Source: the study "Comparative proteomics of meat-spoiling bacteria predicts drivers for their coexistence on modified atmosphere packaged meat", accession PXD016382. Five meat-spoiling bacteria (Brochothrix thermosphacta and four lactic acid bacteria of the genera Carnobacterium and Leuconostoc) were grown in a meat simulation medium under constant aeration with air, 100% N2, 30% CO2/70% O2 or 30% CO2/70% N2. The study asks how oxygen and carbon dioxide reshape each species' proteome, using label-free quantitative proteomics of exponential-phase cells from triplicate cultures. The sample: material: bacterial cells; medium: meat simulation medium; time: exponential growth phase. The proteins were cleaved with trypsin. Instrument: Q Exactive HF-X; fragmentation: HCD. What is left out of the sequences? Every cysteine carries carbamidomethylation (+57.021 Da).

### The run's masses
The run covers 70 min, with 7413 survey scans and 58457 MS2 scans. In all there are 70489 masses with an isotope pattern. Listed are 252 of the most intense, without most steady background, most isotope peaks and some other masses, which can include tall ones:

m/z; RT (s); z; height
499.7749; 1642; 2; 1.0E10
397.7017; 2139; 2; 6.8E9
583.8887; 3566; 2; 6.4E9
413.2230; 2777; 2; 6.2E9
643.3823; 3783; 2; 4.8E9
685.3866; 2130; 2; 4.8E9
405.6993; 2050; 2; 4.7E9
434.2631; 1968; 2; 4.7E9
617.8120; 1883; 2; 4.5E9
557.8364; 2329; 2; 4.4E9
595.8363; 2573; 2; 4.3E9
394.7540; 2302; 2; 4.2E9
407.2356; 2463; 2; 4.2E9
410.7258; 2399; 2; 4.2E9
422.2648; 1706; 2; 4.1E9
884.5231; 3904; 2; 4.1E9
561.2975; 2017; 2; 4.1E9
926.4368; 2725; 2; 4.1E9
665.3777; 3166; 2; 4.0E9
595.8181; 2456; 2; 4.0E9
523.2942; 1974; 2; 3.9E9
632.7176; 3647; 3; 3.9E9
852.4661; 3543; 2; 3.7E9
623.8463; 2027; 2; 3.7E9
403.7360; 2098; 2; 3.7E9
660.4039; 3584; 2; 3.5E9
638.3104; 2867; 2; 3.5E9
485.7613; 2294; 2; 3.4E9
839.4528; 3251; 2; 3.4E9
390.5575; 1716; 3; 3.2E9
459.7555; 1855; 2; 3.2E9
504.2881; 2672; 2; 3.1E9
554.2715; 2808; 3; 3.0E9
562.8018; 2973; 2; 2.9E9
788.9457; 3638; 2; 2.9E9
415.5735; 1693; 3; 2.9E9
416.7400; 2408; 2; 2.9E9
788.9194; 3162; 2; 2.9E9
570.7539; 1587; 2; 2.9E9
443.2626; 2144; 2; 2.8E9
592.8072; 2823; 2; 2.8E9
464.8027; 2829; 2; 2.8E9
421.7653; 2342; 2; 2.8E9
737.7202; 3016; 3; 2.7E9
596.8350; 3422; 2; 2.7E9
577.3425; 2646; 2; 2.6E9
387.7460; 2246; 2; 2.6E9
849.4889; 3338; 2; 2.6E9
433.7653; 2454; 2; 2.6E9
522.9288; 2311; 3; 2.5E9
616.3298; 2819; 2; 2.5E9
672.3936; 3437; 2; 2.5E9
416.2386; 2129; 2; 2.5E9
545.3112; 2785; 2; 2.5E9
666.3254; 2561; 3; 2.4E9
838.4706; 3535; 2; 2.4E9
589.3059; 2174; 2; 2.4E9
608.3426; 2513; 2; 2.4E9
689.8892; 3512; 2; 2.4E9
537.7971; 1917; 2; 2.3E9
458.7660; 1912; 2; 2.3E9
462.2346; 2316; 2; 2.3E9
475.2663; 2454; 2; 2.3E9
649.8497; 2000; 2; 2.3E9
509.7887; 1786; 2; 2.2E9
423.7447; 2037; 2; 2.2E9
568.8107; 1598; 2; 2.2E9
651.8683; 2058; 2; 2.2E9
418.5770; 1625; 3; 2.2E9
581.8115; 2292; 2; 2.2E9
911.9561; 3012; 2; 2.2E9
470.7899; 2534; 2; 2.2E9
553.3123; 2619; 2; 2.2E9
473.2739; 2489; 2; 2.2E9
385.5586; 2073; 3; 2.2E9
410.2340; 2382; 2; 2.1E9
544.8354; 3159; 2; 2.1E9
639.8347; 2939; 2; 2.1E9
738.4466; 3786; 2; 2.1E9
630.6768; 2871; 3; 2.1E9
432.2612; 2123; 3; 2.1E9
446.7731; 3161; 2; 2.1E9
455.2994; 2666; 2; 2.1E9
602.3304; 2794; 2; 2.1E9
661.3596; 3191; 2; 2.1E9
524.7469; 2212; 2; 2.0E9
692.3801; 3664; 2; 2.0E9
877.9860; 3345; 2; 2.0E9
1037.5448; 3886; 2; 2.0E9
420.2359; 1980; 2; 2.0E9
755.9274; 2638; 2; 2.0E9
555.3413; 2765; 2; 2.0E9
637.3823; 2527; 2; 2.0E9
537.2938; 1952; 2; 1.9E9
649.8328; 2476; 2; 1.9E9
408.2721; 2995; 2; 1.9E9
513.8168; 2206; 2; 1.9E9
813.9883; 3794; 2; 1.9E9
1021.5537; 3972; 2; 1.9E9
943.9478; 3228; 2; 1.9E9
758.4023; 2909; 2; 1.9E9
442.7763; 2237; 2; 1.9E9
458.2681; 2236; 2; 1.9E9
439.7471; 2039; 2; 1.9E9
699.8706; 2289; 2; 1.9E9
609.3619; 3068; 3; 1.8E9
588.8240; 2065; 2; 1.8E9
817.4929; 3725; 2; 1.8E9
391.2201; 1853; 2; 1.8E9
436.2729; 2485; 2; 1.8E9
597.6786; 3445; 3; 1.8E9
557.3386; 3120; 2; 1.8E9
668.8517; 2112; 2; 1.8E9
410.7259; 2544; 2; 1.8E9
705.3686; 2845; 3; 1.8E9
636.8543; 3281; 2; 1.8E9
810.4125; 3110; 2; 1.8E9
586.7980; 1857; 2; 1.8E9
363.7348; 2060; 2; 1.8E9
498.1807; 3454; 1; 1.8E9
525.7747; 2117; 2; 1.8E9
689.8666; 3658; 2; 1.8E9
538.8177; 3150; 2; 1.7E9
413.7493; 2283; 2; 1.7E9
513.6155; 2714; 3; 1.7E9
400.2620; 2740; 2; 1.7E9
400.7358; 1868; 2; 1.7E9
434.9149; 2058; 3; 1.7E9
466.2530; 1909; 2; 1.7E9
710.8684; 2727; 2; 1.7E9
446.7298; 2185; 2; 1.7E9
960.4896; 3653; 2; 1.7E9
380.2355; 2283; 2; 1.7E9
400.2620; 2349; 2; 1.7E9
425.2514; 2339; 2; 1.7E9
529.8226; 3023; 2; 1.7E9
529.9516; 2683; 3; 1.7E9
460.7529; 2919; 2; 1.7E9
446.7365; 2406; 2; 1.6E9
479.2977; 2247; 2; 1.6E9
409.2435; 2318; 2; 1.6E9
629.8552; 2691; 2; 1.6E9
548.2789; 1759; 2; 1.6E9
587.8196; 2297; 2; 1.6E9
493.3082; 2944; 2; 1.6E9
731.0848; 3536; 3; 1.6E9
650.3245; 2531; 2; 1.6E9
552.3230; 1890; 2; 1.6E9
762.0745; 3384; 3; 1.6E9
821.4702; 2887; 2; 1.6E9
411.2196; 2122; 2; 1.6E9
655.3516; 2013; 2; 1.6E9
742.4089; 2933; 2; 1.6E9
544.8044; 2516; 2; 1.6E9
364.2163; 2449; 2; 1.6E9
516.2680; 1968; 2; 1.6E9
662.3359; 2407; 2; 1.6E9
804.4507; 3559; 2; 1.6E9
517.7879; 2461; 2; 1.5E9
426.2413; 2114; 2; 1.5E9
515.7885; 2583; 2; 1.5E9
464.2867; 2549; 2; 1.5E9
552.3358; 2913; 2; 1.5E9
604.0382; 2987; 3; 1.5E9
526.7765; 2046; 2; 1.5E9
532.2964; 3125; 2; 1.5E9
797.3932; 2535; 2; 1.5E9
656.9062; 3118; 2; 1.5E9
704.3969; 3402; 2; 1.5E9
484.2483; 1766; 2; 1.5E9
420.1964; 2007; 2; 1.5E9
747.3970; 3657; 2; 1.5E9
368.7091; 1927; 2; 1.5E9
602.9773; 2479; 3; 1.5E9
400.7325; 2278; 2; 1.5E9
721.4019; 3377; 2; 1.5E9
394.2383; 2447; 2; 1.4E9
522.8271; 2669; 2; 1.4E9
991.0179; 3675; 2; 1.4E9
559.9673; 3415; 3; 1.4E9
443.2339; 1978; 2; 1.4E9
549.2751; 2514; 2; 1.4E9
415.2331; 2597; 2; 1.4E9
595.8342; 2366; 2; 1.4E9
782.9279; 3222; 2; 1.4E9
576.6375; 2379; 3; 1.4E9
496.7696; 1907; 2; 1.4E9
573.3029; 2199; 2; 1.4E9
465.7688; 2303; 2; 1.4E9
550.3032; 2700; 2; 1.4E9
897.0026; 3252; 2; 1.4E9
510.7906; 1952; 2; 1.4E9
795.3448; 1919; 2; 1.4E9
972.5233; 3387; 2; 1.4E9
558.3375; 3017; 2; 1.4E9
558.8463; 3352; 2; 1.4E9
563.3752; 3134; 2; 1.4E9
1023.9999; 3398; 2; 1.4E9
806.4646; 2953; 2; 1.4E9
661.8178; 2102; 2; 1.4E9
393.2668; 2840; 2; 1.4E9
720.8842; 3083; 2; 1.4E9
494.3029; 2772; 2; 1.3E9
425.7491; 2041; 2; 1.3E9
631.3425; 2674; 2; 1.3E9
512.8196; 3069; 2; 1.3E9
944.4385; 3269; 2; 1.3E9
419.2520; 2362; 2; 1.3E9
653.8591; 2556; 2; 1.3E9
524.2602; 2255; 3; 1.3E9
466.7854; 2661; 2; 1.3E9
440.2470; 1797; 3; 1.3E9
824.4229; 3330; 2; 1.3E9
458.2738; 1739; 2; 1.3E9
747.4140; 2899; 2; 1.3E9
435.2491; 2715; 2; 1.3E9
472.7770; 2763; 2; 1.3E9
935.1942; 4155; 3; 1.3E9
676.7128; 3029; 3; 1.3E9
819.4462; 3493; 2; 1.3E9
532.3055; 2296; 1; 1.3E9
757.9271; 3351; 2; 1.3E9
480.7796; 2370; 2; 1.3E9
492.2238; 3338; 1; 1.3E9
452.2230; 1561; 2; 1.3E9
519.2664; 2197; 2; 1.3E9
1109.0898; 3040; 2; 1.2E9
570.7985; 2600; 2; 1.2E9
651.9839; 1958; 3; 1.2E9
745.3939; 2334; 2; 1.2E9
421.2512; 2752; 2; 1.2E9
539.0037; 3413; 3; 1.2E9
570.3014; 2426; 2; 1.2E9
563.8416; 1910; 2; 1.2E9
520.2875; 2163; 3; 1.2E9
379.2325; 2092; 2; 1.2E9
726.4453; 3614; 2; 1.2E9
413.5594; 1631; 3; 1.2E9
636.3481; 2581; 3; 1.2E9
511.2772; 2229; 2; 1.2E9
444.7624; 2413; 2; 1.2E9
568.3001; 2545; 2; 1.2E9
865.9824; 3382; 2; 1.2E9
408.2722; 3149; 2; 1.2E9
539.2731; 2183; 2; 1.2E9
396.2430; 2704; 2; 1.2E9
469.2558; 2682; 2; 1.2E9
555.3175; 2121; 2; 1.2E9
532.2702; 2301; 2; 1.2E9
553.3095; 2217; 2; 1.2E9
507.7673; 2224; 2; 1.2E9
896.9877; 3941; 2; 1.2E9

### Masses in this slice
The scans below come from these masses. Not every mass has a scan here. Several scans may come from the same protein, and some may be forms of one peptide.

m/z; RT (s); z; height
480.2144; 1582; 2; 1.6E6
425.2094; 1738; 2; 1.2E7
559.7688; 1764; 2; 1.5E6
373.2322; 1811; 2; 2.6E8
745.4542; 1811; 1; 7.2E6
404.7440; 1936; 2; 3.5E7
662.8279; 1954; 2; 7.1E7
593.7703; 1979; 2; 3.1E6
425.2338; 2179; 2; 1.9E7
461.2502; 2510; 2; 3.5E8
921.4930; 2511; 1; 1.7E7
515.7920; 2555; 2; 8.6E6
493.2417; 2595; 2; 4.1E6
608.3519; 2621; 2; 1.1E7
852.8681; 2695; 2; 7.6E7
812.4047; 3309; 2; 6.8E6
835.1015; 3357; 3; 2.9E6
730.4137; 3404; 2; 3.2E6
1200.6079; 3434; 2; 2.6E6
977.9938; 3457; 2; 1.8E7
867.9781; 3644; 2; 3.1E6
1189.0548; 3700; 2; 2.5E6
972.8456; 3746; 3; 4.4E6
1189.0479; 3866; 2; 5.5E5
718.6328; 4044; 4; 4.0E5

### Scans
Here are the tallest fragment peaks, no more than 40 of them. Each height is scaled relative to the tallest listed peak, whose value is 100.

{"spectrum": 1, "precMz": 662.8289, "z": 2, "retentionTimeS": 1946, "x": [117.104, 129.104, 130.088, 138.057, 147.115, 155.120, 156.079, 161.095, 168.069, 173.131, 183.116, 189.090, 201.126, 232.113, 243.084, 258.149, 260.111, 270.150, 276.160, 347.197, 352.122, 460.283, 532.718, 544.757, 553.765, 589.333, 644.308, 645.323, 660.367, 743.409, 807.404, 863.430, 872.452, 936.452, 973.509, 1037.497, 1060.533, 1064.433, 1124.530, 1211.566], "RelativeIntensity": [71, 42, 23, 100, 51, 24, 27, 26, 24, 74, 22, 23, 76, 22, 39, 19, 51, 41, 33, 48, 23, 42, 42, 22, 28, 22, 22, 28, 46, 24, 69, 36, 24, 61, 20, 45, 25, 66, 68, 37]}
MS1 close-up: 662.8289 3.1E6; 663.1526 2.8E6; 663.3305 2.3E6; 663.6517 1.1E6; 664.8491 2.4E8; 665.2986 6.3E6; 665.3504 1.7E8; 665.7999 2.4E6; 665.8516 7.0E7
Fragment matches: 147.115 y(1); 276.160 y(2); 347.197 y(3); 460.283 y(4); 589.333 y(5); 660.367 y(6); 807.404 y(7); 936.452 y(8); 1037.497 y(9); 1124.530 y(10); 1211.566 y(11); 201.126 b(2); 129.104 y(1)-H2O; 130.088 y(1)-NH3; 258.149 y(2)-H2O; 743.409 y(7)-CH4SO; 872.452 y(8)-CH4SO; 1060.533 y(10)-CH4SO; 553.765 y(10)-H2O++; 183.116 b(2)-H2O; 270.150 b(3)-H2O; 173.131 a(2); 161.095 ST-CO internal; 189.090 ST internal
Suggested sequence: LSSTEM[+15.9949]AELAEK (99%)
Protein: Phosphoenolpyruvate-protein phosphotransferase (ptsI, A0A2X0QXN3)

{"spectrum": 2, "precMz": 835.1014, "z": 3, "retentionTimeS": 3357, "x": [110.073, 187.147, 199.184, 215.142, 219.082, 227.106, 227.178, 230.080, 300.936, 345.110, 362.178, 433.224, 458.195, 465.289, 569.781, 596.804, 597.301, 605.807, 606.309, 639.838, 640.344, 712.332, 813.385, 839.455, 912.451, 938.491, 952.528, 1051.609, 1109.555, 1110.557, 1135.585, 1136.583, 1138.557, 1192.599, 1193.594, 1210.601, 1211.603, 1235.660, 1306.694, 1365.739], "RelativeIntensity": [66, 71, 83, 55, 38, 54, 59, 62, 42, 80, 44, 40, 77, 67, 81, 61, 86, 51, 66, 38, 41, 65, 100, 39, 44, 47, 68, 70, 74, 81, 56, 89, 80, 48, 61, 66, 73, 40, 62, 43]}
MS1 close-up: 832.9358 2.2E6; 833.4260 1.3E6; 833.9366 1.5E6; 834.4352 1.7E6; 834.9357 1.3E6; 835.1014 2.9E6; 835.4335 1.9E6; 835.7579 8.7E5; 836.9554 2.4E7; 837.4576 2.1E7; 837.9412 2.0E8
Fragment matches: 712.332 y(6); 813.385 y(7); 912.451 y(8); 1138.557 y(10); 569.781 y(10)++; 839.455 b(8); 952.528 b(9); 1051.609 b(10); 1365.739 b(13); 110.073 imm. H
Suggested sequence: AAIFDAHLLVAQDPEVTGQIEEH (90%)
Protein: Phosphoenolpyruvate-protein phosphotransferase (ptsI, A0A2X0QXN3)

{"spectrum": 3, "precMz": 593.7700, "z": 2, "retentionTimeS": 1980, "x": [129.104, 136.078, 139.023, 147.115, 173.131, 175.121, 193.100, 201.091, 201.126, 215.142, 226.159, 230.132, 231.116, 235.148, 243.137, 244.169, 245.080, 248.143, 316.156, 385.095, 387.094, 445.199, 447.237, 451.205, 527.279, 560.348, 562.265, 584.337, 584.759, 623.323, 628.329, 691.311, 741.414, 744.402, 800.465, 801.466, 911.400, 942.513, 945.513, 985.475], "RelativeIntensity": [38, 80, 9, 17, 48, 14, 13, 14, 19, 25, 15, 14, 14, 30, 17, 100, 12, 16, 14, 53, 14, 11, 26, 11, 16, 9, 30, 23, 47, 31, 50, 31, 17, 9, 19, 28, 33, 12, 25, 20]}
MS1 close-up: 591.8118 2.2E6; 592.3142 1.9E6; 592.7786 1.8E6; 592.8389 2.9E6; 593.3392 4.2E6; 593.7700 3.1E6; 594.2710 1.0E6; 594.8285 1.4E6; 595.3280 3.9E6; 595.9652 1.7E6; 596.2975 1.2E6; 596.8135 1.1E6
Fragment matches: 175.121 y(1); 447.237 y(4); 562.265 y(5); 691.311 y(6); 911.400 y(8); 248.143 a(2); 584.759 prec-H2O++; 136.078 imm. Y
Suggested sequence: QFGYEDASNR (99%)
Protein: CDP-glycerol--glycerophosphate glycerophosphotransferase (CNY62_01040, A0A1D2LZD3)
Likely also present: SLDEITGTGHR, charge 2, m/z 593.31; its peaks: 201.126 b(2); 316.156 b(3); 445.199 b(4); 527.279 y(5); 628.329 y(6); 741.414 y(7)

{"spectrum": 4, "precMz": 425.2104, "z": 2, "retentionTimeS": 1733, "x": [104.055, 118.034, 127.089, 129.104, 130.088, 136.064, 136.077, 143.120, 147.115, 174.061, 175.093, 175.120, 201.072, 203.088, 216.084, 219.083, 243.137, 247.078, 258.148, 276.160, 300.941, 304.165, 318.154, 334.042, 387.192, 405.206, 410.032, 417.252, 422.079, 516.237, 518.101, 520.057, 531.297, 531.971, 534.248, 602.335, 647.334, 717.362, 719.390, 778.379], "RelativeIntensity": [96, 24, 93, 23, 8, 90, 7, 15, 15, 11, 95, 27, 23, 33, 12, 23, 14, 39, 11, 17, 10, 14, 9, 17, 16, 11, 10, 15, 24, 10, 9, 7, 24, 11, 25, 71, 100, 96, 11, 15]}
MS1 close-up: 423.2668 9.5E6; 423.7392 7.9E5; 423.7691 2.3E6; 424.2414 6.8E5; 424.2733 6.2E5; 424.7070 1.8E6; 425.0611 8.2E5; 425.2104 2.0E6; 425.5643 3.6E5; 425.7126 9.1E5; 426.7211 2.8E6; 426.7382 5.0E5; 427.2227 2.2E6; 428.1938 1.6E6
Fragment matches: 147.115 y(1); 276.160 y(2); 405.206 y(3); 534.248 y(4); 647.334 y(5); 778.379 y(6); 203.088 b(2); 129.104 y(1)-H2O; 130.088 y(1)-NH3; 258.148 y(2)-H2O; 387.192 y(3)-H2O; 516.237 y(4)-H2O; 175.093 a(2); 104.055 imm. M
Suggested sequence: AMLEEEK (99%)
Protein: Phosphoenolpyruvate-protein phosphotransferase (ptsI, A0A2X0QXN3)

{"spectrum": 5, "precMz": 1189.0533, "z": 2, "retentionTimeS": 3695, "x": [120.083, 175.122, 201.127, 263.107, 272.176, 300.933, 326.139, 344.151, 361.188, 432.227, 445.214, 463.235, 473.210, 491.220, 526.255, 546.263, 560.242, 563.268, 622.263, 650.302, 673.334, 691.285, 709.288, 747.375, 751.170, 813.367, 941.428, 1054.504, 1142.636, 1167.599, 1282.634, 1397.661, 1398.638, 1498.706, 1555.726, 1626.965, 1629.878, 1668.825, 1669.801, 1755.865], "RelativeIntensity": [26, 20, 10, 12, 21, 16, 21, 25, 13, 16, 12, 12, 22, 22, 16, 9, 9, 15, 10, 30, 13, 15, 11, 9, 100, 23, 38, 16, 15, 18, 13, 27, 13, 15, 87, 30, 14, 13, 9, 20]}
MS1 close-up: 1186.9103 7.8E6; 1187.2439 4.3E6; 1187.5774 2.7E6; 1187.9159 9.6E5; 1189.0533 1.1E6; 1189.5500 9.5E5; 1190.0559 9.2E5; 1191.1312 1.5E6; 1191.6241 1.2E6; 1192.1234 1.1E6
Fragment matches: 175.122 y(1); 361.188 y(3); 432.227 y(4); 563.268 y(5); 650.302 y(6); 813.367 y(7); 941.428 y(8); 1054.504 y(9); 1167.599 y(10); 1282.634 y(11); 1397.661 y(12); 1498.706 y(13); 1555.726 y(14); 1668.825 y(15); 344.151 b(3); 491.220 b(4); 622.263 b(5); 326.139 b(3)-H2O; 473.210 b(4)-H2O; 691.285 b(6)-H2O; 201.127 a(2); 263.107 DF internal; 120.083 imm. F
Suggested sequence: EVDFMSIGTN[+0.9840]DLIQYSMAADR (99%)
Protein: Phosphoenolpyruvate-protein phosphotransferase (ptsI, A0A2X0QXN3)

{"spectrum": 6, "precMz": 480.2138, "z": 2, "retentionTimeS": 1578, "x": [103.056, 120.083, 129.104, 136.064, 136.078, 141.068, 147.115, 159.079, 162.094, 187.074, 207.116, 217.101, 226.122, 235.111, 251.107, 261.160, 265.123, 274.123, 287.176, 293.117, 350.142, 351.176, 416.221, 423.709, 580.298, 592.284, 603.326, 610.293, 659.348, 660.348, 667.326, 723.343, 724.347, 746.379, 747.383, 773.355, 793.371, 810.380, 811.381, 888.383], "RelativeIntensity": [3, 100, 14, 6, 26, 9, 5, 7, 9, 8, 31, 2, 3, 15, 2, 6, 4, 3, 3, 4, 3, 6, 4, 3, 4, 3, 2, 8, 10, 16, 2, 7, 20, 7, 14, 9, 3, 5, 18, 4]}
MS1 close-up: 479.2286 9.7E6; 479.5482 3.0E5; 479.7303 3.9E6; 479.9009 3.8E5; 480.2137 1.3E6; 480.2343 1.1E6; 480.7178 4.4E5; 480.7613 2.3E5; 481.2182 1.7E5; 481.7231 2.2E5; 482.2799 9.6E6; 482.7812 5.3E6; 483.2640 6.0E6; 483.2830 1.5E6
Fragment matches: 147.115 y(1); 261.160 y(2); 610.293 y(5); 773.355 y(6); 888.383 y(7); 187.074 b(2); 350.142 b(3); 129.104 y(1)-H2O; 592.284 y(5)-H2O; 159.079 a(2); 136.078 imm. Y
Suggested sequence: ADYEGYNK (90%)
Protein: CDP-glycerol--glycerophosphate glycerophosphotransferase (CNY62_01040, A0A1D2LZD3)

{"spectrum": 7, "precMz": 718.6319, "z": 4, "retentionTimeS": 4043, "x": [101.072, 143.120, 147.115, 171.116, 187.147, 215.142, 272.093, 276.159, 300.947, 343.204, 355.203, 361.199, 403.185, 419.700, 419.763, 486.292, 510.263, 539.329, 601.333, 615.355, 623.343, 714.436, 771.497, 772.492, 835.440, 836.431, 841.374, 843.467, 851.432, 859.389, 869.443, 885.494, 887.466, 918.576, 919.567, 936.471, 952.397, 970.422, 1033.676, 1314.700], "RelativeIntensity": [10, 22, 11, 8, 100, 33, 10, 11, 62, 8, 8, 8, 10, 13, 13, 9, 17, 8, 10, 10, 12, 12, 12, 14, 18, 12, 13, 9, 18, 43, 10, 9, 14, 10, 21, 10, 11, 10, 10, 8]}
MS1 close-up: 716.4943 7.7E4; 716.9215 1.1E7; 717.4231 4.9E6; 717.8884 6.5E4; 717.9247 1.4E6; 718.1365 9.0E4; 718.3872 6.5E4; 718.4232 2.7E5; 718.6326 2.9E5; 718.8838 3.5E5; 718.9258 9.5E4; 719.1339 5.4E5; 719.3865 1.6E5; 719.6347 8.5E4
Fragment matches: 147.115 y(1); 276.159 y(2); 510.263 y(4); 623.343 y(5); 859.389 y(7); 851.432 y(15)++; 215.142 b(2); 486.292 b(5); 887.466 b(10); 841.374 y(7)-H2O; 970.422 y(8)-H2O; 355.203 b(4)-H2O; 539.329 b(6)-H2O; 869.443 b(10)-H2O; 187.147 a(2); 143.120 GI-CO internal; 171.116 GI internal; 343.204 TGIA internal
Suggested sequence: TLTGIAASDGIAVGPAYLLVEPDLSFEK plus an aluminium ion in place of three protons (+23.958 Da), site not determined (40%)
Protein: Phosphoenolpyruvate-protein phosphotransferase (ptsI, A0A2X0QXN3), if the peptide is right

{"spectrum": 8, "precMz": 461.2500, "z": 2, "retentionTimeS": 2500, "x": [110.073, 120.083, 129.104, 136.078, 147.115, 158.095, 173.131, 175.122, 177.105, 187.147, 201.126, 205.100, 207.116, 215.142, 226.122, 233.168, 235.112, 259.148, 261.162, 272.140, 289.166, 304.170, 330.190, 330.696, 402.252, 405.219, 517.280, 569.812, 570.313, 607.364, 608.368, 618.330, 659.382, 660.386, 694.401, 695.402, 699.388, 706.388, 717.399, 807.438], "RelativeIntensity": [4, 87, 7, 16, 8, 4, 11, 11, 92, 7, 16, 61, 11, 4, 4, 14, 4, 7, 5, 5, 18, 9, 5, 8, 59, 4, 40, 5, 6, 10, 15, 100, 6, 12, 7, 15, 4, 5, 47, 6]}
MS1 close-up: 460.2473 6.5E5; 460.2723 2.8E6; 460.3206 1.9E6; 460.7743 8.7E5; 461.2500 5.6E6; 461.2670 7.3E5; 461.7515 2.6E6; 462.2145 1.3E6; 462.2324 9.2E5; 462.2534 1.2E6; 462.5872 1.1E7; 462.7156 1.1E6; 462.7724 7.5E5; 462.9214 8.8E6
Fragment matches: 175.122 y(1); 289.166 y(3); 402.252 y(4); 517.280 y(5); 618.330 y(6); 717.399 y(7); 205.100 b(2); 304.170 b(3); 405.219 b(4); 158.095 y(1)-NH3; 272.140 y(3)-NH3; 699.388 y(7)-H2O; 177.105 a(2); 173.131 VT-CO internal; 201.126 VT internal; 120.083 imm. F
Suggested sequence: GFVTDIGGR (99%)
Protein: Phosphoenolpyruvate-protein phosphotransferase (ptsI, A0A2X0QXN3)

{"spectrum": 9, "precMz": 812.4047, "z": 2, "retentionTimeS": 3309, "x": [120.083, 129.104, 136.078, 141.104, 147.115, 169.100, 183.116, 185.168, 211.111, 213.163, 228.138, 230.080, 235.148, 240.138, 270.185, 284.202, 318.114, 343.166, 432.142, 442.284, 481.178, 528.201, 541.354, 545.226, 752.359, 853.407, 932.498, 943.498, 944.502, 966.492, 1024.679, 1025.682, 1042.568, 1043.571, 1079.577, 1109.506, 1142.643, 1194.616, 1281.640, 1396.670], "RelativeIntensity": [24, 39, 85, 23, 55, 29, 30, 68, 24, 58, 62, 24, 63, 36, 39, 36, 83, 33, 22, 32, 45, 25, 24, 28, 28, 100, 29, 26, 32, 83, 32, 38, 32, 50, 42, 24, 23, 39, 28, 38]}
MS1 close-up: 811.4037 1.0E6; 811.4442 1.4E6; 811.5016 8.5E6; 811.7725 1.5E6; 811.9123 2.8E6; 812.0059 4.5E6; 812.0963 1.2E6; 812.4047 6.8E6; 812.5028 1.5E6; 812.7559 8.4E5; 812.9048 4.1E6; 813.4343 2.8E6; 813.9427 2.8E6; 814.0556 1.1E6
Fragment matches: 147.115 y(1); 752.359 y(6); 853.407 y(7); 966.492 y(8); 1079.577 y(9); 1194.616 y(10); 1281.640 y(11); 1396.670 y(12); 228.138 b(2); 343.166 b(3); 545.226 b(5); 129.104 y(1)-H2O; 211.111 b(2)-NH3; 528.201 b(5)-NH3; 432.142 NDSD internal; 120.083 imm. F
Suggested sequence: LNDSDLLTDDDFIK (99%)
Protein: CDP-glycerol--glycerophosphate glycerophosphotransferase (CNY62_01040, A0A1D2LZD3)

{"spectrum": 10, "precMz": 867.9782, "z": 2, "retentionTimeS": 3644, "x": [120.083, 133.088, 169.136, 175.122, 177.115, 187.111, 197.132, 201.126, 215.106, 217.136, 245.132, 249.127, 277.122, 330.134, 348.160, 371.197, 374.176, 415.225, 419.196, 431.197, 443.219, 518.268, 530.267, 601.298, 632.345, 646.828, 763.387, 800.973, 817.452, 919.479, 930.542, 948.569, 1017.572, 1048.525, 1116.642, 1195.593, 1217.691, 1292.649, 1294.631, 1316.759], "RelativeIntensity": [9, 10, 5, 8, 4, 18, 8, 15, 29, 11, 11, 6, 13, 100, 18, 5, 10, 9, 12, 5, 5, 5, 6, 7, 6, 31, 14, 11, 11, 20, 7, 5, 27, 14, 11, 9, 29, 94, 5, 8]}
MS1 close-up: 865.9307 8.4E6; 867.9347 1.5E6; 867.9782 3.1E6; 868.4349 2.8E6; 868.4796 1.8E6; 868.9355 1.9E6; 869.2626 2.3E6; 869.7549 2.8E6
Fragment matches: 175.122 y(1); 817.452 y(7); 930.542 y(8); 1017.572 y(9); 1116.642 y(10); 1217.691 y(11); 1316.759 y(12); 277.122 b(2); 348.160 b(3); 419.196 b(4); 518.268 b(5); 249.127 a(2); 371.197 EAAV internal; 443.219 ELEA internal; 120.083 imm. F
Suggested sequence: FEAAVTVSISELEAIR (99%)
Protein: Phosphoenolpyruvate-protein phosphotransferase (ptsI, A0A2X0QXN3)

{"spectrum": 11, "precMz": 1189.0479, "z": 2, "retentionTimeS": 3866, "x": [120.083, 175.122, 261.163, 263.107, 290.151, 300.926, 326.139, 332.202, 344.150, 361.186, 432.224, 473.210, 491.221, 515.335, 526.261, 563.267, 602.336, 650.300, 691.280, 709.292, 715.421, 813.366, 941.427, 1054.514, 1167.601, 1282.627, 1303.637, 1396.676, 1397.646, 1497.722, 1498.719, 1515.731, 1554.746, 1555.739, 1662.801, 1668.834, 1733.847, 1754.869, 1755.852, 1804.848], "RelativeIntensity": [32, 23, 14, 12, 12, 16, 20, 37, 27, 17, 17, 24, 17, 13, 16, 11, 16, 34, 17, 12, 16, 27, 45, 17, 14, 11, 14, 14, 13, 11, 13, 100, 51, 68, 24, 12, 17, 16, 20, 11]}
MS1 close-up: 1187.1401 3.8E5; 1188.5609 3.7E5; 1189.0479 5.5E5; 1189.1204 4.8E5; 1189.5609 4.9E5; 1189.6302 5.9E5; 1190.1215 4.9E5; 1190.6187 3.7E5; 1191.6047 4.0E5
Fragment matches: 175.122 y(1); 290.151 y(2); 361.186 y(3); 432.224 y(4); 563.267 y(5); 650.300 y(6); 813.366 y(7); 941.427 y(8); 1054.514 y(9); 1167.601 y(10); 1282.627 y(11); 1397.646 y(12); 1498.719 y(13); 1555.739 y(14); 1668.834 y(15); 1755.852 y(16); 344.150 b(3); 491.221 b(4); 709.292 b(6); 326.139 b(3)-H2O; 473.210 b(4)-H2O; 691.280 b(6)-H2O; 263.107 DF internal; 120.083 imm. F
Suggested sequence: EVDFMSIGTN[+0.9840]DLIQYSMAADR (40%)
Protein: Phosphoenolpyruvate-protein phosphotransferase (ptsI, A0A2X0QXN3), if the peptide is right

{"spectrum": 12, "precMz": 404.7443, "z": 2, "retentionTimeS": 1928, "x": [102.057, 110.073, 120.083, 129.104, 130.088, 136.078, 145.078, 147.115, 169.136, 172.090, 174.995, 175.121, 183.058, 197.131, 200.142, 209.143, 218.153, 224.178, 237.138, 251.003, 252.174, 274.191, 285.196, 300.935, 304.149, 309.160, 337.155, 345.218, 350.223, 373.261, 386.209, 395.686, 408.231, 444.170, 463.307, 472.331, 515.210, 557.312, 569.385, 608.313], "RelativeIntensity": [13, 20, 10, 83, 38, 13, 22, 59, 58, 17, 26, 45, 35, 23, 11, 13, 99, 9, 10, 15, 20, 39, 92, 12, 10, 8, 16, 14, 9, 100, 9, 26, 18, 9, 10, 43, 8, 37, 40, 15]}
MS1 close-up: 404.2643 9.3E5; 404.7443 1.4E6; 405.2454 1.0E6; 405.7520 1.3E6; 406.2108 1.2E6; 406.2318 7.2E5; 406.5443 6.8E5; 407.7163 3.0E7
Fragment matches: 175.121 y(1); 274.191 y(2); 373.261 y(3); 472.331 y(4); 569.385 y(5); 285.196 y(5)++; 337.155 b(4); 309.160 a(4); 102.057 imm. E
Suggested sequence: [-18.0106]-EGAPVVVR (75%)
Protein: Phosphoenolpyruvate-protein phosphotransferase (ptsI, A0A2X0QXN3), if the peptide is right

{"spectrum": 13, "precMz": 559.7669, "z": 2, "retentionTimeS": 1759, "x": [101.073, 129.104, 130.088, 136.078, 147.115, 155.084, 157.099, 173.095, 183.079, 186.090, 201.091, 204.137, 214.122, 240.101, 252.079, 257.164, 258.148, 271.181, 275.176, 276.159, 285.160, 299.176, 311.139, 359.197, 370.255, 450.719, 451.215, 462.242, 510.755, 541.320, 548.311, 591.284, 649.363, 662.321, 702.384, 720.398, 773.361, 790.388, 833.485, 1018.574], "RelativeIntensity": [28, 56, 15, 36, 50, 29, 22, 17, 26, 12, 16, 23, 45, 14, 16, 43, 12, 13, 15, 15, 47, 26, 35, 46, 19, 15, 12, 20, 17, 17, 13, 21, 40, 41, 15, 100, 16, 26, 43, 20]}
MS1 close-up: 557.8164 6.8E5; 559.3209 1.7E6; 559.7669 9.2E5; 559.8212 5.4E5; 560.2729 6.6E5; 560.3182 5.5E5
Fragment matches: 147.115 y(1); 276.159 y(2); 462.242 y(3); 591.284 y(4); 662.321 y(5); 790.388 y(6); 201.091 b(2); 129.104 y(1)-H2O; 130.088 y(1)-NH3; 258.148 y(2)-H2O; 773.361 y(6)-NH3; 450.719 y(7)-H2O++; 451.215 y(7)-NH3++; 183.079 b(2)-H2O; 311.139 b(3)-H2O; 173.095 a(2); 101.073 imm. Q
Suggested sequence: EAQQAEWEK (99%)
Protein: Phosphoenolpyruvate-protein phosphotransferase (ptsI, A0A2X0QXN3)

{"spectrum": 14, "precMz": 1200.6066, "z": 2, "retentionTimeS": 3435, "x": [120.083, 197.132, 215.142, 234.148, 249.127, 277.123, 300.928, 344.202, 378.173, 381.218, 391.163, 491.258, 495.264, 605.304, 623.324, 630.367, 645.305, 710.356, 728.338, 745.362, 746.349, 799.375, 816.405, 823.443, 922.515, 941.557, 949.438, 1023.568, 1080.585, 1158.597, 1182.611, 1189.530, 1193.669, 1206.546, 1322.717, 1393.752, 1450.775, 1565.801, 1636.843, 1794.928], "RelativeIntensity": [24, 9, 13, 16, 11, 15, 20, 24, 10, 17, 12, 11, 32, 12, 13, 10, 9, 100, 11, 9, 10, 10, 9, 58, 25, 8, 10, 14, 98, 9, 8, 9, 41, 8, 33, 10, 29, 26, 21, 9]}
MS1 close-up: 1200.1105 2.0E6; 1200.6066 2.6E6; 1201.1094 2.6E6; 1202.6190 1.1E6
Fragment matches: no ion series assigned
Suggested sequence: no confident match

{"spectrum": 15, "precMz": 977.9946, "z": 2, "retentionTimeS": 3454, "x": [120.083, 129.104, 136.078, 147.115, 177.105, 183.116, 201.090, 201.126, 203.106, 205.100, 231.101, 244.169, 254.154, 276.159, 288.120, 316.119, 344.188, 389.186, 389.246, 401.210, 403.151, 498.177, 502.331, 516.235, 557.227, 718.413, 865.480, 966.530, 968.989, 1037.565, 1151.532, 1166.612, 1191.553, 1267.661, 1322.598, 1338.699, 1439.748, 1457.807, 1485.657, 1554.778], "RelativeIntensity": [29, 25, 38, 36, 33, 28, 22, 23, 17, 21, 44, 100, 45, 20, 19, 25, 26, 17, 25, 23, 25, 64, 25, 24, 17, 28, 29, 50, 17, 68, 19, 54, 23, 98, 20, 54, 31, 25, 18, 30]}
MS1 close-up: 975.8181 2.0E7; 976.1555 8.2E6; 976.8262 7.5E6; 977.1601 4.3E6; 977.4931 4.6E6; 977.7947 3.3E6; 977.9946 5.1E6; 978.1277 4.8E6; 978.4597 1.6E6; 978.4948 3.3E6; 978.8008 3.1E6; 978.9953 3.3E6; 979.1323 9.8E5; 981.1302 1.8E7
Fragment matches: 147.115 y(1); 276.159 y(2); 389.246 y(3); 502.331 y(4); 718.413 y(6); 865.480 y(7); 966.530 y(8); 1037.565 y(9); 1166.612 y(10); 1267.661 y(11); 1338.699 y(12); 1439.748 y(13); 1554.778 y(14); 201.126 b(2); 401.210 b(4); 516.235 b(5); 129.104 y(1)-H2O; 183.116 b(2)-H2O; 254.154 b(3)-H2O; 244.169 a(3); 968.989 prec-H2O++; 201.090 AE internal; 203.106 TE-CO internal; 231.101 TE internal; 316.119 AED internal; 403.151 SAED internal; 120.083 imm. F
Suggested sequence: LSAEDTATEATFSELLEK (99%)
Protein: Uncharacterized protein (BTBSAS_50128, A0A1D2KK11)

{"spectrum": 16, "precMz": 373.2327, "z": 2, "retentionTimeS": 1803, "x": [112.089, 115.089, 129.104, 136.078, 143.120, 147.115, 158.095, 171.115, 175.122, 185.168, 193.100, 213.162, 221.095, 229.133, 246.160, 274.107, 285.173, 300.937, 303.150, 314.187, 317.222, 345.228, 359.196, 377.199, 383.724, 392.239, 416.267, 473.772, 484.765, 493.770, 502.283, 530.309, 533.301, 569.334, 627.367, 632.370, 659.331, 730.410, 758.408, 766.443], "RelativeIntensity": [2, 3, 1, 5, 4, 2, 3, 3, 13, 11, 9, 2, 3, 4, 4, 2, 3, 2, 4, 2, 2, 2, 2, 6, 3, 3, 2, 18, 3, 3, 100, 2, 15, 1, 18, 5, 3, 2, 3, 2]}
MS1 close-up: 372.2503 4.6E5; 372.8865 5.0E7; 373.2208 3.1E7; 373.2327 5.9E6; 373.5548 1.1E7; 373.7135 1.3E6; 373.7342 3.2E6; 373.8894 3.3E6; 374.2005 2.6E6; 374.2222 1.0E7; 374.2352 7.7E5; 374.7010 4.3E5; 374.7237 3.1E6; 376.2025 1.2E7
Fragment matches: 147.115 y(1); 317.222 y(3); 533.301 y(5); 632.370 y(6); 213.162 b(2); 129.104 y(1)-H2O; 185.168 a(2)
Suggested sequence: LVSEGIK (90%)
Protein: Phosphoenolpyruvate-protein phosphotransferase (ptsI, A0A2X0QXN3)

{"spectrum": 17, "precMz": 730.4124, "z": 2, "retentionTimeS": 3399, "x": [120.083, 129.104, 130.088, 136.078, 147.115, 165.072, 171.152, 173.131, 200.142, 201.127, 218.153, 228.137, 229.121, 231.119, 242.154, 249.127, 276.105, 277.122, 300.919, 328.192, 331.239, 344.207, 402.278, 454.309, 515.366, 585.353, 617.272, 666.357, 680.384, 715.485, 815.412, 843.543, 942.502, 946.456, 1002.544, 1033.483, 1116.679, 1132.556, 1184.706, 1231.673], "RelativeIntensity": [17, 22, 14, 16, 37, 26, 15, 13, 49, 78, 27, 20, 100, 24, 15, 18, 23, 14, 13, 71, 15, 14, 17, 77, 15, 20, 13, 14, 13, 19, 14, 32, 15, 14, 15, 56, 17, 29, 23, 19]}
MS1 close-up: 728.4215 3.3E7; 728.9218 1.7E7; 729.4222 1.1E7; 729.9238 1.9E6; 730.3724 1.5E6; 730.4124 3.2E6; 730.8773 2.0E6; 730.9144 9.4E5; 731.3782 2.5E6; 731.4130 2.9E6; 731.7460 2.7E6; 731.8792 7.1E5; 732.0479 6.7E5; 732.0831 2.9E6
Fragment matches: 147.115 y(1); 218.153 y(2); 331.239 y(3); 402.278 y(4); 515.366 y(5); 715.485 y(7); 843.543 y(8); 276.105 b(2); 129.104 y(1)-H2O; 130.088 y(1)-NH3; 200.142 y(2)-H2O; 201.127 y(2)-NH3
Suggested sequence: M[+15.9949]QNNIQSILALAK (99%)
Protein: Uncharacterized protein (BTBSAS_50128, A0A1D2KK11)

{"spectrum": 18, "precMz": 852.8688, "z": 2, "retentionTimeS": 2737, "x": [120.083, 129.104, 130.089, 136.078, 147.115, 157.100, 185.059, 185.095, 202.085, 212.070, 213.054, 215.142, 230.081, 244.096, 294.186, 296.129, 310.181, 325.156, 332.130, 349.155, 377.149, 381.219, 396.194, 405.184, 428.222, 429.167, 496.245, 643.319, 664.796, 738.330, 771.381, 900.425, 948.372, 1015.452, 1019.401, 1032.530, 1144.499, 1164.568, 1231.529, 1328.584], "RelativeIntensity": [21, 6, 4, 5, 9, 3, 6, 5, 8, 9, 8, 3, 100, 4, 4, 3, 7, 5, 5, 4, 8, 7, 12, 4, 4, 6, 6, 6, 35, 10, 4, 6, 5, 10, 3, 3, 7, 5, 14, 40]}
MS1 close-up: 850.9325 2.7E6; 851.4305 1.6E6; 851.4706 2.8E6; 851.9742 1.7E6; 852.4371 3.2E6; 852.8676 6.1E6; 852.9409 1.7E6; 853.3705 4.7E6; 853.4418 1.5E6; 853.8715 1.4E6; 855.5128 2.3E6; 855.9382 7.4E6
Fragment matches: 147.115 y(1); 310.181 y(2); 381.219 y(3); 496.245 y(4); 643.319 y(5); 771.381 y(6); 900.425 y(7); 1015.452 y(8); 1144.499 y(9); 1231.529 y(10); 1328.584 y(11); 664.796 y(11)++; 738.330 y(12)++; 230.081 b(2); 377.149 b(3); 129.104 y(1)-H2O; 130.089 y(1)-NH3; 212.070 b(2)-H2O; 213.054 b(2)-NH3; 202.085 a(2); 349.155 a(3); 157.100 PS-CO internal; 185.095 PS internal; 405.184 EQF internal; 429.167 PSED internal; 120.083 imm. F; 136.078 imm. Y
Suggested sequence: DNFPSEDEQFDAYK (99%)
Protein: Phosphoenolpyruvate-protein phosphotransferase (ptsI, A0A2X0QXN3)

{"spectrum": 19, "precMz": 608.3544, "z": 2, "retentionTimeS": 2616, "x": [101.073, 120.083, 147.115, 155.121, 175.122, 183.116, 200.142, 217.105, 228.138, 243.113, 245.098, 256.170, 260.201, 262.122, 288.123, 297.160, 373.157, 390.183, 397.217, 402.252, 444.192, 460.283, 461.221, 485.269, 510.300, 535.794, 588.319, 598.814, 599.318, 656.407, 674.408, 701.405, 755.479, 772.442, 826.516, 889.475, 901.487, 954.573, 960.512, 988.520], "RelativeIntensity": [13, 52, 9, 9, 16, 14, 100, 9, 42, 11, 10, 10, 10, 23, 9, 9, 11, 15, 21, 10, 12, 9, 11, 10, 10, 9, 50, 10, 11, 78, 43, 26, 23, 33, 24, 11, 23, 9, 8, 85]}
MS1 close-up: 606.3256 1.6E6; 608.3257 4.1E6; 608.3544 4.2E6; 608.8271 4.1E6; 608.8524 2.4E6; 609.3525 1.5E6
Fragment matches: 147.115 y(1); 260.201 y(2); 460.283 y(4); 656.407 y(6); 755.479 y(7); 826.516 y(8); 954.573 y(9); 262.122 b(2); 390.183 b(3); 461.221 b(4); 245.098 b(2)-NH3; 373.157 b(3)-NH3; 444.192 b(4)-NH3; 397.217 PVAE internal; 510.300 PVAEI internal; 101.073 imm. Q; 120.083 imm. F
Suggested sequence: FNQAVPVAEIK (90%)
Protein: YdhG-like domain-containing protein (BTBSAS_50038, A0A1D2KM97)
Likely also present: NLSEALGEVQR, charge 2, m/z 608.33; its peaks: 175.122 y(1); 228.138 b(2); 402.252 y(3); 588.319 y(5); 701.405 y(6); 772.442 y(7); 901.487 y(8); 988.520 y(9)

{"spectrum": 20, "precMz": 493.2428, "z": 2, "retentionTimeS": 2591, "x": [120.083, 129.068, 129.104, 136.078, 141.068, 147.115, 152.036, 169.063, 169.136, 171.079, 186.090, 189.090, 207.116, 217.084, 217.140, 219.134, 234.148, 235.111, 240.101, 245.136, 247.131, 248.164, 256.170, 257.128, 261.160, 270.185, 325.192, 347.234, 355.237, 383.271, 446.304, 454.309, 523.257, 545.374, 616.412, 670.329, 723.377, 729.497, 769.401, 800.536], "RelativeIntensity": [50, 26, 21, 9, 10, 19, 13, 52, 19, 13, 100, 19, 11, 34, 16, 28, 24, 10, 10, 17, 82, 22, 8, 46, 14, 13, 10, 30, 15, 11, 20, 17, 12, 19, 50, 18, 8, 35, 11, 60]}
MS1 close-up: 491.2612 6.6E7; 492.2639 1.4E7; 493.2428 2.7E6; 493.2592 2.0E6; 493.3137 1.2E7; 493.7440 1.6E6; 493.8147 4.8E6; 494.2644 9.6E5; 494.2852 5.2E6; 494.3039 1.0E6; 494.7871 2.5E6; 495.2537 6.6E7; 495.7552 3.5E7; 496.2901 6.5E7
Fragment matches: 147.115 y(1); 261.160 y(2); 523.257 y(4); 670.329 y(5); 769.401 y(6); 217.084 b(2); 129.104 y(1)-H2O; 189.090 a(2); 120.083 imm. F
Suggested sequence: TDVFFDNK (99%)
Protein: CDP-glycerol--glycerophosphate glycerophosphotransferase (CNY62_01040, A0A1D2LZD3)
Likely also present: GQALAVVISK, charge 2, m/z 493.31; its peaks: 186.090 b(2); 234.148 y(2); 257.128 b(3); 347.234 y(3); 446.304 y(4); 545.374 y(5); 616.412 y(6); 729.497 y(7); 800.536 y(8)

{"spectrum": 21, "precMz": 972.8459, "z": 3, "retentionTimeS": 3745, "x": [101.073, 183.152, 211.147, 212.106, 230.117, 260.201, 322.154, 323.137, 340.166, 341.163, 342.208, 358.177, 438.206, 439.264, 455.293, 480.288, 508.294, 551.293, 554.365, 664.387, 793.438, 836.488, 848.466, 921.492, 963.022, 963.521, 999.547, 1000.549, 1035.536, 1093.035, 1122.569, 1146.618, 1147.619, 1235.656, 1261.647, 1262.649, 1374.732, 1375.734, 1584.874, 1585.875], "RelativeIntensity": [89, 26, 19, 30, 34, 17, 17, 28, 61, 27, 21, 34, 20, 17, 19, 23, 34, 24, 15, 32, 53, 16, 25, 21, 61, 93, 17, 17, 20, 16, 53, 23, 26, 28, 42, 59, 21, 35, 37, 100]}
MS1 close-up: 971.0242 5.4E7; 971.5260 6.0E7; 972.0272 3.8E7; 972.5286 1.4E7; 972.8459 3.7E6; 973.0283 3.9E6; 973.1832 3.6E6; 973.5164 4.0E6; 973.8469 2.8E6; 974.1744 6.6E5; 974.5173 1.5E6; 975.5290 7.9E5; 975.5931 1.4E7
Fragment matches: 508.294 y(4); 664.387 y(6); 793.438 y(7); 921.492 y(9); 1035.536 y(10); 1122.569 y(11); 1235.656 y(12); 342.208 b(3); 455.293 b(4); 554.365 b(5); 1374.732 y(14)-NH3; 1375.734 y(14)-NH3 isotope
Suggested sequence: EVLLVANIGSPGDMEGVISNGAEGVGLYR (90%)
Protein: Phosphoenolpyruvate-protein phosphotransferase (ptsI, A0A2X0QXN3)

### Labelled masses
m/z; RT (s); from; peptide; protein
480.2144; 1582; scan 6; ADYEGYNK; CDP-glycerol--glycerophosphate glycerophosphotransferase (A0A1D2LZD3)
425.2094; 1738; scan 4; AMLEEEK; ptsI
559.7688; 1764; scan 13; EAQQAEWEK; ptsI
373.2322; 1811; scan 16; LVSEGIK; ptsI
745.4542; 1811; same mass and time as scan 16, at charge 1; LVSEGIK; ptsI
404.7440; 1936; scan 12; [-18.0106]-EGAPVVVR (uncertain); ptsI, if the peptide is right
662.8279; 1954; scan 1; LSSTEM[+15.9949]AELAEK; ptsI
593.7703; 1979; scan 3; QFGYEDASNR; CDP-glycerol--glycerophosphate glycerophosphotransferase (A0A1D2LZD3)
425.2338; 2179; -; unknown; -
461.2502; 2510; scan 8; GFVTDIGGR; ptsI
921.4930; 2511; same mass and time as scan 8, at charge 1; GFVTDIGGR; ptsI
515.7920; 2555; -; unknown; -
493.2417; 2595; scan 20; TDVFFDNK; CDP-glycerol--glycerophosphate glycerophosphotransferase (A0A1D2LZD3)
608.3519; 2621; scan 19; FNQAVPVAEIK; YdhG-like domain-containing protein (A0A1D2KM97)
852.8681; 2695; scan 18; DNFPSEDEQFDAYK; ptsI
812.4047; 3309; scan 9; LNDSDLLTDDDFIK; CDP-glycerol--glycerophosphate glycerophosphotransferase (A0A1D2LZD3)
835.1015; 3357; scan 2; AAIFDAHLLVAQDPEVTGQIEEH; ptsI
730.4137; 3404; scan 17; M[+15.9949]QNNIQSILALAK; Uncharacterized protein (A0A1D2KK11)
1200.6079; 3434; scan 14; unknown; -
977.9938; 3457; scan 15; LSAEDTATEATFSELLEK; Uncharacterized protein (A0A1D2KK11)
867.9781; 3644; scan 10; FEAAVTVSISELEAIR; ptsI
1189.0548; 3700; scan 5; EVDFMSIGTN[+0.9840]DLIQYSMAADR; ptsI
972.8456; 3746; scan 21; EVLLVANIGSPGDMEGVISNGAEGVGLYR; ptsI
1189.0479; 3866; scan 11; EVDFMSIGTN[+0.9840]DLIQYSMAADR (only a guess); ptsI, if the peptide is right
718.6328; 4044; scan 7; TLTGIAASDGIAVGPAYLLVEPDLSFEK with an aluminium ion in place of three protons (+23.958 Da); the site is not settled (only a guess); ptsI, if the peptide is right

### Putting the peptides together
- Scans 1, 2, 4, 5, 8, 10, 13, 16, 18 and 21: 10 peptides of Phosphoenolpyruvate-protein phosphotransferase (ptsI, A0A2X0QXN3). These scans cover residues 45-60, 72-94, 179-187, 248-256, 269-297, 306-319, 406-412, 415-421, 447-467 and 542-553 of its 572 residues. Scans 7, 11 and 12 may belong here too.
- Scans 3, 6, 9 and 20: 4 peptides of CDP-glycerol--glycerophosphate glycerophosphotransferase (CNY62_01040, A0A1D2LZD3). These scans cover residues 126-135, 185-192, 254-267 and 351-358 of its 377 residues.
- Scans 15 and 17: 2 peptides of Uncharacterized protein (BTBSAS_50128, A0A1D2KK11). These scans cover residues 1-13 and 74-91 of its 105 residues.